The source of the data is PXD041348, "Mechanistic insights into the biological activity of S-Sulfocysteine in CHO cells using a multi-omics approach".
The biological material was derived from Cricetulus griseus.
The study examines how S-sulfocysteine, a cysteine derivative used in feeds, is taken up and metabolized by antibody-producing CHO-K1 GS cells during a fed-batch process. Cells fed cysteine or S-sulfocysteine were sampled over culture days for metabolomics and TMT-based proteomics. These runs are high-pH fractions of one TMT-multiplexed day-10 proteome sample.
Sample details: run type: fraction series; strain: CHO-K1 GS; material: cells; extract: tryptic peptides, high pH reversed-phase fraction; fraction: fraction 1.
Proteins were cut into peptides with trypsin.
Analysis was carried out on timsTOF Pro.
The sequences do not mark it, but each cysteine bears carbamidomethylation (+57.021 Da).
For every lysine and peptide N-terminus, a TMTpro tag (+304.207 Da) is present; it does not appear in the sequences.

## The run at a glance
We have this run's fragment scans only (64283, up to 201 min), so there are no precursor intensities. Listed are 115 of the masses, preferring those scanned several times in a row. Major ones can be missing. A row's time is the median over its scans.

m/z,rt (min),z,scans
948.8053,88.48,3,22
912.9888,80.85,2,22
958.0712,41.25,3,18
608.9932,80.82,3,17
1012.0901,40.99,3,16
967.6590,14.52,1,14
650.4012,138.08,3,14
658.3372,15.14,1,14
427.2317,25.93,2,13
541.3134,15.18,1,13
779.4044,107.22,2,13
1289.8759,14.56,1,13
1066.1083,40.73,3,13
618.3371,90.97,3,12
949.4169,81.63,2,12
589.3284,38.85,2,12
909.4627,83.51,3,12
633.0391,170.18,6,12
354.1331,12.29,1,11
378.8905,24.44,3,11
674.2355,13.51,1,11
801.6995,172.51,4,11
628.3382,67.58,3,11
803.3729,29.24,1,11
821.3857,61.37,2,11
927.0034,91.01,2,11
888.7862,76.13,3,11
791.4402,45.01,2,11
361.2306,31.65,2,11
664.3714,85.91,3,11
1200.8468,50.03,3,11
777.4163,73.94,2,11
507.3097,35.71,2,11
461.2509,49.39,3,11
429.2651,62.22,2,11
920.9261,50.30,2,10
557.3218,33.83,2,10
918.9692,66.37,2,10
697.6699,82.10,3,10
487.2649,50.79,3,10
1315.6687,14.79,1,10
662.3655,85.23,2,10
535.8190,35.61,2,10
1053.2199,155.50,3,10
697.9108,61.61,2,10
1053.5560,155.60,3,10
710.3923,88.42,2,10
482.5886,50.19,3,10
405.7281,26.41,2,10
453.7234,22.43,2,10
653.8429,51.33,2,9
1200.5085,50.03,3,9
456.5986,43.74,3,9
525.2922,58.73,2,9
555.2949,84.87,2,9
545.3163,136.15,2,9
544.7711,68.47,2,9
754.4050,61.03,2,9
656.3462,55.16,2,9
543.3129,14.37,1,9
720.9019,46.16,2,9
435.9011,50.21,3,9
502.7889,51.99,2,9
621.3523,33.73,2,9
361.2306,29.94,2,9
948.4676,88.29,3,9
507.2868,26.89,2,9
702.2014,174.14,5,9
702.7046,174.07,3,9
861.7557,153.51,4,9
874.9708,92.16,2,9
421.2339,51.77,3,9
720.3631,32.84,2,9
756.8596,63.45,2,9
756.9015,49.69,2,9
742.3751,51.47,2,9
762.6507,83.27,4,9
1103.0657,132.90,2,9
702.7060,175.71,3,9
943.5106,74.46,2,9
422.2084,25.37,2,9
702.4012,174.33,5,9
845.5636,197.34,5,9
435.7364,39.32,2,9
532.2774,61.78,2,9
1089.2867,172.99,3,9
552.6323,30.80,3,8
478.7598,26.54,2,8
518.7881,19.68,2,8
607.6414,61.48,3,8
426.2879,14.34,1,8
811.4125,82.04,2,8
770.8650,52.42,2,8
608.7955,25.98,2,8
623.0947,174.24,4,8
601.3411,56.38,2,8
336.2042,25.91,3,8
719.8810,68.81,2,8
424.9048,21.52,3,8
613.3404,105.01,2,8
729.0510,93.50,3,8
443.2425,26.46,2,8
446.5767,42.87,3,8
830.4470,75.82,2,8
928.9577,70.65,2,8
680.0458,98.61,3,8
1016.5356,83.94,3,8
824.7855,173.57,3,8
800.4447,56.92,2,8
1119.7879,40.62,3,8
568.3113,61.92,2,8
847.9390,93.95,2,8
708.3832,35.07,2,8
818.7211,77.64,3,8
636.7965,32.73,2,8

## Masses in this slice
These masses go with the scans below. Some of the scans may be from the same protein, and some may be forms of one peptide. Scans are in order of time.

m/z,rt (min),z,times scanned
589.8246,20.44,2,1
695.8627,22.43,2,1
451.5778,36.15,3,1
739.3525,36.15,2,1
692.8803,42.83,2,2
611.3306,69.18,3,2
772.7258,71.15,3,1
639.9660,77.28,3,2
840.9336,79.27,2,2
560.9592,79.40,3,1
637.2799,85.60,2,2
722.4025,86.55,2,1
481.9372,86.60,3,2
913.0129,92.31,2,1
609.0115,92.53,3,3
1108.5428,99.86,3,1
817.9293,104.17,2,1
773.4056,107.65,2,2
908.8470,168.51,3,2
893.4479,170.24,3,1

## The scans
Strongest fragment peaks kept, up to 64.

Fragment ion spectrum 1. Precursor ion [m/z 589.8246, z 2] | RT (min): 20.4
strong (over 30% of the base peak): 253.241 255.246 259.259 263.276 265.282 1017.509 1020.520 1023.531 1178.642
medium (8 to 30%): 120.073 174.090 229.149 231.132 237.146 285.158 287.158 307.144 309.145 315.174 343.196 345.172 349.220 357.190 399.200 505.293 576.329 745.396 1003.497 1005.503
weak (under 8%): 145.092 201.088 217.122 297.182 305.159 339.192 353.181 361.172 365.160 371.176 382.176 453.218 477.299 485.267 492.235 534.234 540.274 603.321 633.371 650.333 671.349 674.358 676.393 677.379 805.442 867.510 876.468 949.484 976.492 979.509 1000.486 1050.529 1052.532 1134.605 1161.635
Peak assignments:
ion	m/z
y5	603.321
y6	674.358
y7	745.396
b2	505.293
b3	576.329
b4	677.379
b5	805.442
b6	876.468
y3-NH3	357.190
a2	477.299
prec	1178.642
Assignment: EAATQAQR 90%
From: Glutamine--tRNA ligase (H671_4g13282, A0A061I7C5)

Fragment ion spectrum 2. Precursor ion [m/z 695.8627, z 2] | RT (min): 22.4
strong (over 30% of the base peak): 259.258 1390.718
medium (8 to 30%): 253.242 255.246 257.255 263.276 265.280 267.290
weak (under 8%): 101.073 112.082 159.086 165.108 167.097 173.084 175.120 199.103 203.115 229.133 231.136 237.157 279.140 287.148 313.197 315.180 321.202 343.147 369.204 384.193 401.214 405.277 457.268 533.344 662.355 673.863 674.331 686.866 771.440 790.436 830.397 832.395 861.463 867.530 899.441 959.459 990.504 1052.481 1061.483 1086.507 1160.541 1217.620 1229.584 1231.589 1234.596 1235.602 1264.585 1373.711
Peak assignments:
ion	m/z
y1	175.120
y3	401.214
y7	830.397
b4	790.436
b5	861.463
b6	990.504
y3-NH3	384.193
a1	405.277
a2	533.344
prec-H2O++	686.866
prec	1390.718
Assignment: QQTQAEPER 90%
From: Autophagy-related protein 9 (Atg9a, A0A8C2MQ54)

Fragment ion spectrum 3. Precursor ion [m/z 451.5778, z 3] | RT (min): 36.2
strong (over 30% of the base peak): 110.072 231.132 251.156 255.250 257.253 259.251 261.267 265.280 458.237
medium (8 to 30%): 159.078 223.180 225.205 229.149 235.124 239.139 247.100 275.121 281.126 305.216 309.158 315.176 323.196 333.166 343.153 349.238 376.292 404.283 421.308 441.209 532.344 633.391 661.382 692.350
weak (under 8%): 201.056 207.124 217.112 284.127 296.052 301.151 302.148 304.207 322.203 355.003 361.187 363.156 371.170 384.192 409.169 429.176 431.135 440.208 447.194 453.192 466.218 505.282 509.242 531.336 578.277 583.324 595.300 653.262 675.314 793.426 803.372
Peak assignments:
ion	m/z
y3	361.187
y4	458.237
y5	595.300
y6	692.350
b1	404.283
b2	532.344
b3	661.382
y4-NH3	441.209
y5-NH3	578.277
y6-NH3	675.314
y7-H2O	803.372
y8-H2O++	466.218
a1	376.292
a3	633.391
internal PGE	284.127
immonium H	110.072
cleaved tag	305.216
Assignment: VQEPHPGER 99%
From: Nicotinate phosphoribosyltransferase (H671_2g6375, A0A061IGU8)

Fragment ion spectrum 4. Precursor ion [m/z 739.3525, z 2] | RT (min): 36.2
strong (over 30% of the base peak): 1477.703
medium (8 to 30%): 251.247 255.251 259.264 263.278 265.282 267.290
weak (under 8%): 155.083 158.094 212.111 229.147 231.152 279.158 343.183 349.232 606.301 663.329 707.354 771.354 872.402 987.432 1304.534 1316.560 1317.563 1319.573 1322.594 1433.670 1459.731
Peak assignments:
ion	m/z
y7	771.354
y8	872.402
y9	987.432
b3	606.301
b4	707.354
y1-NH3	158.094
prec	1477.703
Assignment: ADDTPGGQCPR 90%
From: Selenocysteine-specific elongation factor (Eefsec, A0A9J7GFX1)

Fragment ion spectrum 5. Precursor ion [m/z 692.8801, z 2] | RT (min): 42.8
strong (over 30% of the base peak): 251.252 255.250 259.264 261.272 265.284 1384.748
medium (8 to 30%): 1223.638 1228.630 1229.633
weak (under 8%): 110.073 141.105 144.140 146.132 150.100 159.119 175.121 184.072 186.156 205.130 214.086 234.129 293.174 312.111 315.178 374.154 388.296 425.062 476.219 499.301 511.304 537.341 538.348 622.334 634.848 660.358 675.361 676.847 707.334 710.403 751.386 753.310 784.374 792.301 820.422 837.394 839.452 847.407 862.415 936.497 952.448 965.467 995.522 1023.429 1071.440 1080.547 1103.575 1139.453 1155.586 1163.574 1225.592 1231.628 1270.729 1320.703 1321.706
Peak assignments:
ion	m/z
y2	538.348
y4	710.403
y5	839.452
y6	936.497
b4	675.361
b6	847.407
prec	1384.748
Assignment: SGPEGDSK 90%
From: Ubiquitin-associated protein 1 (Ubap1, G3I852)

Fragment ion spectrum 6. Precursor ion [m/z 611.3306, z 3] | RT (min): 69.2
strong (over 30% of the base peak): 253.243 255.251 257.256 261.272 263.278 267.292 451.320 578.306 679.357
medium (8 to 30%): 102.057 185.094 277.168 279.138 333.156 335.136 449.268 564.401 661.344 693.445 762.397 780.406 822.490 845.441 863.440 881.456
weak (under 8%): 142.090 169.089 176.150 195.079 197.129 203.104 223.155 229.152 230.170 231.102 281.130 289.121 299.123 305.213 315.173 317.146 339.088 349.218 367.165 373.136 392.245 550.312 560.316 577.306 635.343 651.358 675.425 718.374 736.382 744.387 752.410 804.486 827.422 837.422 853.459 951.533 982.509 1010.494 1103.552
Peak assignments:
ion	m/z
y1	451.320
y2	564.401
y3	693.445
y4	822.490
y5	951.533
b1	392.245
b2	449.268
b3	578.306
b4	679.357
b5	780.406
b6	881.456
b7	1010.494
y4-H2O	804.486
b4-H2O	661.344
b5-H2O	762.397
b6-H2O	863.440
a3	550.312
a4	651.358
a5	752.410
a6	853.459
cleaved tag	305.213
Assignment: SGETTTEEEIK 99%
From: Medium-chain acyl-CoA ligase ACSF2, mitochondrial (Acsf2, G3HBE7)

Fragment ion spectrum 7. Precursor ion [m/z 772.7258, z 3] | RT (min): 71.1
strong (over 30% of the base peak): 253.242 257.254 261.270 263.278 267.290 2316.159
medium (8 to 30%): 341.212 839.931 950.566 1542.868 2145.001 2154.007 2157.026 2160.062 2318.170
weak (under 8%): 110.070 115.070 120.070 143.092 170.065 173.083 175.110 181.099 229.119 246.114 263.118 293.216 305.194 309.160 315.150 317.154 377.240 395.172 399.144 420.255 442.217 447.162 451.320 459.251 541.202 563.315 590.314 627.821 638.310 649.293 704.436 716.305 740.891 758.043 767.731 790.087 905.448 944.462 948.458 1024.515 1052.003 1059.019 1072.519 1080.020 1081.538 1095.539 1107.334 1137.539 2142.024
Peak assignments:
ion	m/z
y1	451.320
y5	950.566
y8++	590.314
y11++	740.891
y13++	839.931
y14++	905.448
b3	638.310
b8	1137.539
y3-H2O	704.436
prec	2316.159
Assignment: DSMPTATEGGDEVDRK 90%
From: Selenocysteine-specific elongation factor (Eefsec, A0A9J7GFX1)

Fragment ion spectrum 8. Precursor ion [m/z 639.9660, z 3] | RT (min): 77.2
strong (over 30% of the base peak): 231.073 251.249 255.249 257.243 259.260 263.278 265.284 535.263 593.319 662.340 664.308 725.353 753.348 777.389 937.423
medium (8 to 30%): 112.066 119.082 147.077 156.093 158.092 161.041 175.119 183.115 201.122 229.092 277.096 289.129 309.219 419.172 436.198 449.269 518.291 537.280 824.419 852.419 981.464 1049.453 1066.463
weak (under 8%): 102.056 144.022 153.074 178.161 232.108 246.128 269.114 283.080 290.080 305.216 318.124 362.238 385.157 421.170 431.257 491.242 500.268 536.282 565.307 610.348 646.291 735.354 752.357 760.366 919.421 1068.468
Peak assignments:
ion	m/z
y1	175.119
y3	436.198
y4	535.263
y5	664.308
y6	777.389
y7	937.423
y8	1066.463
b1	362.238
b2	449.269
b4	593.319
b5	753.348
b6	852.419
b7	981.464
y1-NH3	158.092
y2-NH3	318.124
y3-NH3	419.172
y5-H2O	646.291
y6-NH3	760.366
y7-H2O	919.421
y8-NH3	1049.453
b2-H2O	431.257
b3-H2O	518.291
a5	725.353
immonium E	102.056
cleaved tag	305.216
Assignment: GSSGCVECLEVTCR 99%
From: Glutamine--tRNA ligase (H671_4g13282, A0A061I7C5)

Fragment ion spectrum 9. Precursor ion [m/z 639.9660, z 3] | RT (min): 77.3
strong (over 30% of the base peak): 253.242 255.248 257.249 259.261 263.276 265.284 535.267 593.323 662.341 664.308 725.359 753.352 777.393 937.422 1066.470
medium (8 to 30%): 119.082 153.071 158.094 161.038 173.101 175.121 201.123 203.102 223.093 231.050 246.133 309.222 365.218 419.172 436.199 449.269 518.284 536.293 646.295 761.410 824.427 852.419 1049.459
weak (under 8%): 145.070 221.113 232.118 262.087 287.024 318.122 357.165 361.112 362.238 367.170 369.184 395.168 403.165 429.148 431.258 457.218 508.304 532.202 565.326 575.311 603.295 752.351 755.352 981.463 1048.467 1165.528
Same precursor as scan 8 and at about the same time. Shared peaks include that scan's b7, y1, y3, y4, y5, y6, y7 and y8.
Peak assignments:
ion	m/z
y1	175.121
y3	436.199
y4	535.267
y5	664.308
y6	777.393
y7	937.422
y8	1066.470
y9	1165.528
b1	362.238
b2	449.269
b3	536.293
b4	593.323
b5	753.352
b6	852.419
b7	981.463
y1-NH3	158.094
y2-NH3	318.122
y3-NH3	419.172
y5-H2O	646.295
y8-H2O	1048.467
b2-H2O	431.258
b3-H2O	518.284
b4-H2O	575.311
a3	508.304
a4	565.326
a5	725.359
a6	824.427
internal VT	201.123
internal TC	262.087
internal ECL	403.165
Assignment: GSSGCVECLEVTCR 99%
From: Glutamine--tRNA ligase (H671_4g13282, A0A061I7C5)

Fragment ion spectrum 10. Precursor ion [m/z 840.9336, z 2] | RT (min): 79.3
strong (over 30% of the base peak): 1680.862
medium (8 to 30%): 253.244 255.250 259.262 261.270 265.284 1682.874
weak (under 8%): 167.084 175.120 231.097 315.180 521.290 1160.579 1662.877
Peak assignments:
ion	m/z
y1	175.120
y10	1160.579
b2	521.290
prec	1680.862
Assignment: TDPSTLTEEEVR 60%
From: Monofunctional C1-tetrahydrofolate synthase, mitochondrial (Mthfd1l, G3GU10), if the peptide is right

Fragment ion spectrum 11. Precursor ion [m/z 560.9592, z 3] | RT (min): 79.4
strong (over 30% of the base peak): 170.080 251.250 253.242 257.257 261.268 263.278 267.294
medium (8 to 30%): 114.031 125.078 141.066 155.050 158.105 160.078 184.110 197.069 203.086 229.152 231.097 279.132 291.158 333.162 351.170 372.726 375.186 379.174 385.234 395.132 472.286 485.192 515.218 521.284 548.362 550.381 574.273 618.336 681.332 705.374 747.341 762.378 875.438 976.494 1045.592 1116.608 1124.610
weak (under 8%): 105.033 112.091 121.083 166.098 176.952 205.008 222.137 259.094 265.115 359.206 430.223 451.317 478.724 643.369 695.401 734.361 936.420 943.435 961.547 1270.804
Peak assignments:
ion	m/z
y6	762.378
y7	875.438
y8	976.494
b2	521.284
b3	618.336
b4	705.374
Assignment: TDPSTLTEEEVR 90%
From: Monofunctional C1-tetrahydrofolate synthase, mitochondrial (Mthfd1l, G3GU10)

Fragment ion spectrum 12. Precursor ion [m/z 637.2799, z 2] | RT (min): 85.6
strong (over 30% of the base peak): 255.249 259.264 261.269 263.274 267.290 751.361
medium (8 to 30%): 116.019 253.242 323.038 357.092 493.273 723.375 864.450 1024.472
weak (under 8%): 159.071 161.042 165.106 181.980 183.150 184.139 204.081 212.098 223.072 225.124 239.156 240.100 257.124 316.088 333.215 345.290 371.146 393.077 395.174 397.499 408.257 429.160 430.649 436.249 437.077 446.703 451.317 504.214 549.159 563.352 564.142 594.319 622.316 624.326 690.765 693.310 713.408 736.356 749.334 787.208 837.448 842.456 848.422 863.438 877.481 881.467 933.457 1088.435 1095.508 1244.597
Peak assignments:
ion	m/z
b1	436.249
b2	493.273
b3	622.316
b4	751.361
b5	864.450
b6	1024.472
b7	1095.508
a1	408.257
a3	594.319
Assignment: MGEEICAC 95%
From: Medium-chain acyl-CoA ligase ACSF2, mitochondrial (Acsf2, G3HBE7)

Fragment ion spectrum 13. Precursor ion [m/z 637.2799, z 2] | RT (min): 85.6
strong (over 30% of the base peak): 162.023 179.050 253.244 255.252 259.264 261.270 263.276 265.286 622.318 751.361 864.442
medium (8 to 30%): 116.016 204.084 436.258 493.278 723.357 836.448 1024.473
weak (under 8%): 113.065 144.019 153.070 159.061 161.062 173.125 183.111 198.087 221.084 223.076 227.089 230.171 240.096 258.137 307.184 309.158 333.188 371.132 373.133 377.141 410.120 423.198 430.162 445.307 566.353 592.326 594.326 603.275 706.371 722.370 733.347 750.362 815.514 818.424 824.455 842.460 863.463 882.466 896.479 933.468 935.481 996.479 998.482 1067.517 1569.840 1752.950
The same precursor as scan 12 and at about the same time. Shared peaks include that scan's b1, b2, b3, b4, b5 and b6.
Peak assignments:
ion	m/z
y1	179.050
y3	410.120
b1	436.258
b2	493.278
b3	622.318
b4	751.361
b5	864.442
b6	1024.473
b4-H2O	733.347
a3	594.326
a5	836.448
a6	996.479
Assignment: MGEEICAC 99%
From: Medium-chain acyl-CoA ligase ACSF2, mitochondrial (Acsf2, G3HBE7)

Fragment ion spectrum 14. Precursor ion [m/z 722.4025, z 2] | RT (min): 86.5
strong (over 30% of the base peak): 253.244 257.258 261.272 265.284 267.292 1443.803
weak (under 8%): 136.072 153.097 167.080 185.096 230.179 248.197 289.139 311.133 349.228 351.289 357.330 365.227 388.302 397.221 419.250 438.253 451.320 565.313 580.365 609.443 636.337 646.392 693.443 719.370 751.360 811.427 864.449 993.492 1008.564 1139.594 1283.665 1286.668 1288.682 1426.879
Peak assignments:
ion	m/z
y1	451.320
y2	580.365
y3	693.443
y6	1008.564
b3	636.337
b4	751.360
b5	864.449
b6	993.492
prec	1443.803
Assignment: MEADLEK 90%
From: Glutamine--tRNA ligase (H671_4g13282, A0A061I7C5)

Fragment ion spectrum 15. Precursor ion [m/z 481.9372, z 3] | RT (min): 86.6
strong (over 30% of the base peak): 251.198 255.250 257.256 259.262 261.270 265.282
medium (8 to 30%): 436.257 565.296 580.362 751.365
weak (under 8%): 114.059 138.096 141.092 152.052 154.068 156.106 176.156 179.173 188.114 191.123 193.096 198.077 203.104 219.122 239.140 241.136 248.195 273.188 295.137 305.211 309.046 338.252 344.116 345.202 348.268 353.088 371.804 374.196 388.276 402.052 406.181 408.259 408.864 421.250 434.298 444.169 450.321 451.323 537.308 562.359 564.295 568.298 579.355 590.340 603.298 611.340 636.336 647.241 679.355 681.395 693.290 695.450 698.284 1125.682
The same neutral mass as scan 14, in a different charge state and at about the same time. Shared peaks include that scan's b3, b4, y1 and y2.
Peak assignments:
ion	m/z
y1	451.323
y2	580.362
b1	436.257
b2	565.296
b3	636.336
b4	751.365
y1-NH3	434.298
y2-H2O	562.359
a1	408.259
a2	537.308
Assignment: MEADLEK 90%
From: Glutamine--tRNA ligase (H671_4g13282, A0A061I7C5)

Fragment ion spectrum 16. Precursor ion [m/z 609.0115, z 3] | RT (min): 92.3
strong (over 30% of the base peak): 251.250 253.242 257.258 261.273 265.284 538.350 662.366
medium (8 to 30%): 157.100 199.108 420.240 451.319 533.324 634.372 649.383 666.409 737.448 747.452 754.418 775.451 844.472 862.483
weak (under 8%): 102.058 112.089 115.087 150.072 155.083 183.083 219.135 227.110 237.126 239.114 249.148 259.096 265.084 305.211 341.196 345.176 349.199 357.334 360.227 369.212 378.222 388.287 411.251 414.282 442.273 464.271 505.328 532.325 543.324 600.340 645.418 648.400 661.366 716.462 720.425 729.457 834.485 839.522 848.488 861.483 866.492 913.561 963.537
Peak assignments:
ion	m/z
y1	451.319
y2	538.350
y3	666.409
y4	737.448
y5	866.492
y6	963.537
b1	420.240
b2	533.324
b3	662.366
b4	775.451
b5	862.483
y3-H2O	648.400
y3-NH3	649.383
y4-NH3	720.425
b5-H2O	844.472
a2	505.328
a3	634.372
a4	747.452
a5	834.485
cleaved tag	305.211
Assignment: DIELSPEAQSK 99%
From: Monofunctional C1-tetrahydrofolate synthase, mitochondrial (Mthfd1l, G3GU10)

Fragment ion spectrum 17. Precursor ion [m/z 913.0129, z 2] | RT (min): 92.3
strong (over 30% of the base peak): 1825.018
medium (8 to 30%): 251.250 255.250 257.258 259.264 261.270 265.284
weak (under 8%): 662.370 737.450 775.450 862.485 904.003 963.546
Same neutral mass as scan 16, in a different charge state and at about the same time. The peaks in common include that scan's b3, b4, b5, y4 and y6.
Peak assignments:
ion	m/z
y4	737.450
y6	963.546
b3	662.370
b4	775.450
b5	862.485
prec-H2O++	904.003
prec	1825.018
Assignment: DIELSPEAQSK 90%
From: Monofunctional C1-tetrahydrofolate synthase, mitochondrial (Mthfd1l, G3GU10)

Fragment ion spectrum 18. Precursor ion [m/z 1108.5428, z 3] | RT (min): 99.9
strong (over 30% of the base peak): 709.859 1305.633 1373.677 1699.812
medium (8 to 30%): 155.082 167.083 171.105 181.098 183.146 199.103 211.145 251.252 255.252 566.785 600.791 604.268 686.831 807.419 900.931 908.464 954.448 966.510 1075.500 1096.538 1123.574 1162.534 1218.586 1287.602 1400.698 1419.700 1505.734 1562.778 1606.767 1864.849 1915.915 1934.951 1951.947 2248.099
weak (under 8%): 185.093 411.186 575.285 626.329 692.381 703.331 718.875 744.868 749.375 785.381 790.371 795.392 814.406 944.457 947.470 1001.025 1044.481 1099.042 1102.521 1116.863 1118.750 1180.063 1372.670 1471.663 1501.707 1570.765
Peak assignments:
ion	m/z
y5	604.268
y6	703.331
y7	790.371
y10	1075.500
y11	1162.534
y13	1372.670
y13++	686.831
y14	1501.707
y16	1699.812
y17++	900.931
y18++	944.457
y23++	1180.063
b4	692.381
b5	807.419
b6	908.464
b17	1951.947
b7-H2O	947.470
b10-H2O	1218.586
b11-H2O	1305.633
b12-NH3	1419.700
b13-H2O	1505.734
b14-H2O	1606.767
prec-H2O+++	1102.521
internal GP	155.082
internal PS-H2O	167.083
internal PS	185.093
internal PL	211.145
Assignment: SNSVDTGPSSSLSTPTEPLSPTSSVGEERN 90%
From: Glycogen [starch] synthase (Gys1, A0A061I228)

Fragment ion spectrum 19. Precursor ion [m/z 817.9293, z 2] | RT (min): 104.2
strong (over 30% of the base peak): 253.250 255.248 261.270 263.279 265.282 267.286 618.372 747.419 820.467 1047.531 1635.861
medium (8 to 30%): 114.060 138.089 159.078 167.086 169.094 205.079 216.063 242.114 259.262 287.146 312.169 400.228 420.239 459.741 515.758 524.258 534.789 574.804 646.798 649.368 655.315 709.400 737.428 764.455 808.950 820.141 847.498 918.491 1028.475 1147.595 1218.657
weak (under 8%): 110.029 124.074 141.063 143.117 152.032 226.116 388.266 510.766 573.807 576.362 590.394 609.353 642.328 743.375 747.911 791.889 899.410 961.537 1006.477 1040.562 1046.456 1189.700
Peak assignments:
ion	m/z
b1	420.239
b3	618.372
b4	747.419
b6	918.491
b7	1047.531
a3	590.394
Assignment: DVVENGEVAGQTL 50%
From: Glutamine--tRNA ligase (H671_4g13282, A0A061I7C5), if the peptide is right

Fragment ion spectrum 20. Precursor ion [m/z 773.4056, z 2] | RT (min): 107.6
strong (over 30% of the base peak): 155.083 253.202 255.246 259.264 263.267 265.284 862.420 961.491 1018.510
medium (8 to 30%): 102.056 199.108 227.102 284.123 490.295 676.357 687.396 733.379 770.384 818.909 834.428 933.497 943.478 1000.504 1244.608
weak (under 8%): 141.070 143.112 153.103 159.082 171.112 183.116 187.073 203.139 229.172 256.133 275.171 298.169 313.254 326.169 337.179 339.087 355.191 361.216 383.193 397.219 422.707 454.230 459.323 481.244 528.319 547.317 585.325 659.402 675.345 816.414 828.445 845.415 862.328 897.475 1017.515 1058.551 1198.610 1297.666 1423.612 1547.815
Peak assignments:
ion	m/z
y2	203.139
y6	585.325
b2	490.295
b3	547.317
b4	676.357
b5	733.379
b6	862.420
b7	961.491
b8	1018.510
b10	1244.608
b7-H2O	943.478
b8-H2O	1000.504
a6	834.428
a7	933.497
internal GPE	284.123
internal PEV	326.169
internal EVGP	383.193
immonium E	102.056
Assignment: GQGEGEVGPEVAL 99%
From: NADH dehydrogenase [ubiquinone] 1 beta subcomplex subunit 7 (Ndufb7, G3HD23)

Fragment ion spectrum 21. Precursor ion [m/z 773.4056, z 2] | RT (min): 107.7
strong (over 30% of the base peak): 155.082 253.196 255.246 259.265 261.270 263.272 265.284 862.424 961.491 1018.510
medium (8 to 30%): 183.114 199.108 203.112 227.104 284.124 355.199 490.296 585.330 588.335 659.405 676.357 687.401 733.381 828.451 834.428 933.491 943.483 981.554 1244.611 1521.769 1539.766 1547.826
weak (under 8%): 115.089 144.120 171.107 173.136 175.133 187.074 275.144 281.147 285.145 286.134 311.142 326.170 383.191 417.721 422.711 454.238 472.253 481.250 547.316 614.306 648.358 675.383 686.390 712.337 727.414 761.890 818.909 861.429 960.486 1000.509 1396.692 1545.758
The same precursor as scan 20 and at about the same time. The peaks in common include scan 20's b3, b4, b5, b6, b7, b8, b10 and y6.
Peak assignments:
ion	m/z
y6	585.330
b2	490.296
b3	547.316
b4	676.357
b5	733.381
b6	862.424
b7	961.491
b8	1018.510
b10	1244.611
b7-H2O	943.483
b8-H2O	1000.509
b12-H2O	1396.692
a6	834.428
a7	933.491
internal GPE	284.124
internal PEV	326.170
internal EVGP	383.191
Assignment: GQGEGEVGPEVAL 99%
From: NADH dehydrogenase [ubiquinone] 1 beta subcomplex subunit 7 (Ndufb7, G3HD23)

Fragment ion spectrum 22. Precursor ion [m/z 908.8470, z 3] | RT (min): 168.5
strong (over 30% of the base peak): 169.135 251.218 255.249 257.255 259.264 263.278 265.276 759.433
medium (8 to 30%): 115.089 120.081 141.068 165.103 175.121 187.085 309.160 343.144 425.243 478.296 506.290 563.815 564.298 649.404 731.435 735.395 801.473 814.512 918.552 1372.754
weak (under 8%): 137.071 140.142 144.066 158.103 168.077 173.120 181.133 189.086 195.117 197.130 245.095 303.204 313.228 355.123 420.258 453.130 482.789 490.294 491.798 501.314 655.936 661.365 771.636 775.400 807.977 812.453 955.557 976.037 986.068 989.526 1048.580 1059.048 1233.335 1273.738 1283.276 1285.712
Peak assignments:
ion	m/z
y1	175.121
y5	501.314
y8	814.512
y12	1285.712
y13	1372.754
b3	506.290
b6	759.433
b8	955.557
a3	478.296
a6	731.435
Assignment: GGSPGVPVNGLISEENVSLLAAALR 90%
From: Monofunctional C1-tetrahydrofolate synthase, mitochondrial (Mthfd1l, G3GU10)

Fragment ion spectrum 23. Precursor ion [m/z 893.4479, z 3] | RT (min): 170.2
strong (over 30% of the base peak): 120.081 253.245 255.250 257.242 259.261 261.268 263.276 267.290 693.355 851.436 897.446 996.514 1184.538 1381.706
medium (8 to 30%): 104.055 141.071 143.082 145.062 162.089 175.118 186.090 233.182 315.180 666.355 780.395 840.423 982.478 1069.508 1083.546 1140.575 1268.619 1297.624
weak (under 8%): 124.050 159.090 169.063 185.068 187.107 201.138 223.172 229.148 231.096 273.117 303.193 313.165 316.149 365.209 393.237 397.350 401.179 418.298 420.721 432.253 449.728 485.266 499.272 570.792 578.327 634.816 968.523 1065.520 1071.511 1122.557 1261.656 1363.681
Peak assignments:
ion	m/z
y1	175.118
y4	432.253
y6	666.355
y7	780.395
y8	851.436
y9	982.478
y10	1069.508
y11	1184.538
y12	1297.624
b1	418.298
b2	578.327
b3	693.355
b4	840.423
b5	897.446
b6	996.514
b7	1083.546
b8	1140.575
b9	1268.619
b10	1381.706
y3-H2O	315.180
b8-H2O	1122.557
a6	968.523
internal SG	145.062
internal VS	187.107
internal SGQ	273.117
internal IDS	316.149
immonium M	104.055
immonium F	120.081
Assignment: LCDFGVSGQLIDSMANSFVGTR 99%
From: Dual specificity mitogen-activated protein kinase kinase 1 (MAP2K1, Q63980)

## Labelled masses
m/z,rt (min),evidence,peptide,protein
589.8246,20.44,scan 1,EAATQAQR,Glutamine--tRNA ligase (A0A061I7C5)
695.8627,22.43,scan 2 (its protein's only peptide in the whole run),QQTQAEPER,Atg9a (rests on one peptide)
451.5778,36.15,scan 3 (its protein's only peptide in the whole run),VQEPHPGER,Nicotinate phosphoribosyltransferase (A0A061IGU8) (rests on one peptide)
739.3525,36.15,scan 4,ADDTPGGQCPR,Eefsec
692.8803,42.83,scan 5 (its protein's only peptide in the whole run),SGPEGDSK,Ubap1 (rests on one peptide)
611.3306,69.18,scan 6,SGETTTEEEIK,Acsf2
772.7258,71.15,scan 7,DSMPTATEGGDEVDRK,Eefsec
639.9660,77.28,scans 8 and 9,GSSGCVECLEVTCR,Glutamine--tRNA ligase (A0A061I7C5)
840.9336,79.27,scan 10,TDPSTLTEEEVR (uncertain),"Mthfd1l, if the peptide is right"
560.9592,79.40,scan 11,TDPSTLTEEEVR,Mthfd1l
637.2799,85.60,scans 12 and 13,MGEEICAC,Acsf2
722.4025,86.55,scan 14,MEADLEK,Glutamine--tRNA ligase (A0A061I7C5)
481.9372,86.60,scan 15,MEADLEK,Glutamine--tRNA ligase (A0A061I7C5)
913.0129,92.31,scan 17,DIELSPEAQSK,Mthfd1l
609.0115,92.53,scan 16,DIELSPEAQSK,Mthfd1l
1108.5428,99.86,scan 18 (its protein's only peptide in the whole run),SNSVDTGPSSSLSTPTEPLSPTSSVGEERN,Gys1 (rests on one peptide)
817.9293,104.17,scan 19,DVVENGEVAGQTL (uncertain),"Glutamine--tRNA ligase (A0A061I7C5), if the peptide is right"
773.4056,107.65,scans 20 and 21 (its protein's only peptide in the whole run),GQGEGEVGPEVAL,Ndufb7 (rests on one peptide)
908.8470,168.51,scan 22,GGSPGVPVNGLISEENVSLLAAALR,Mthfd1l
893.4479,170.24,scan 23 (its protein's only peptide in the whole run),LCDFGVSGQLIDSMANSFVGTR,MAP2K1 (rests on one peptide)

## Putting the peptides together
- Scans 1, 8, 9, 14 and 15: 3 peptides of Glutamine--tRNA ligase (H671_4g13282, A0A061I7C5). These scans cover residues 35-42, 200-206 and 686-699 of its 808 residues. Scan 19 may belong here too.
- Scans 4 and 7: 2 peptides of Selenocysteine-specific elongation factor (Eefsec, A0A9J7GFX1). These scans cover residues 369-395 of its 616 residues.
- Scans 6, 12 and 13: 2 peptides of Medium-chain acyl-CoA ligase ACSF2, mitochondrial (Acsf2, G3HBE7). These scans cover residues 548-555 and 560-570 of its 615 residues.
- Scans 11, 16, 17 and 22: 3 peptides of Monofunctional C1-tetrahydrofolate synthase, mitochondrial (Mthfd1l, G3GU10). These scans cover residues 299-323, 545-556 and 878-888 of its 975 residues. Scan 10 may belong here too.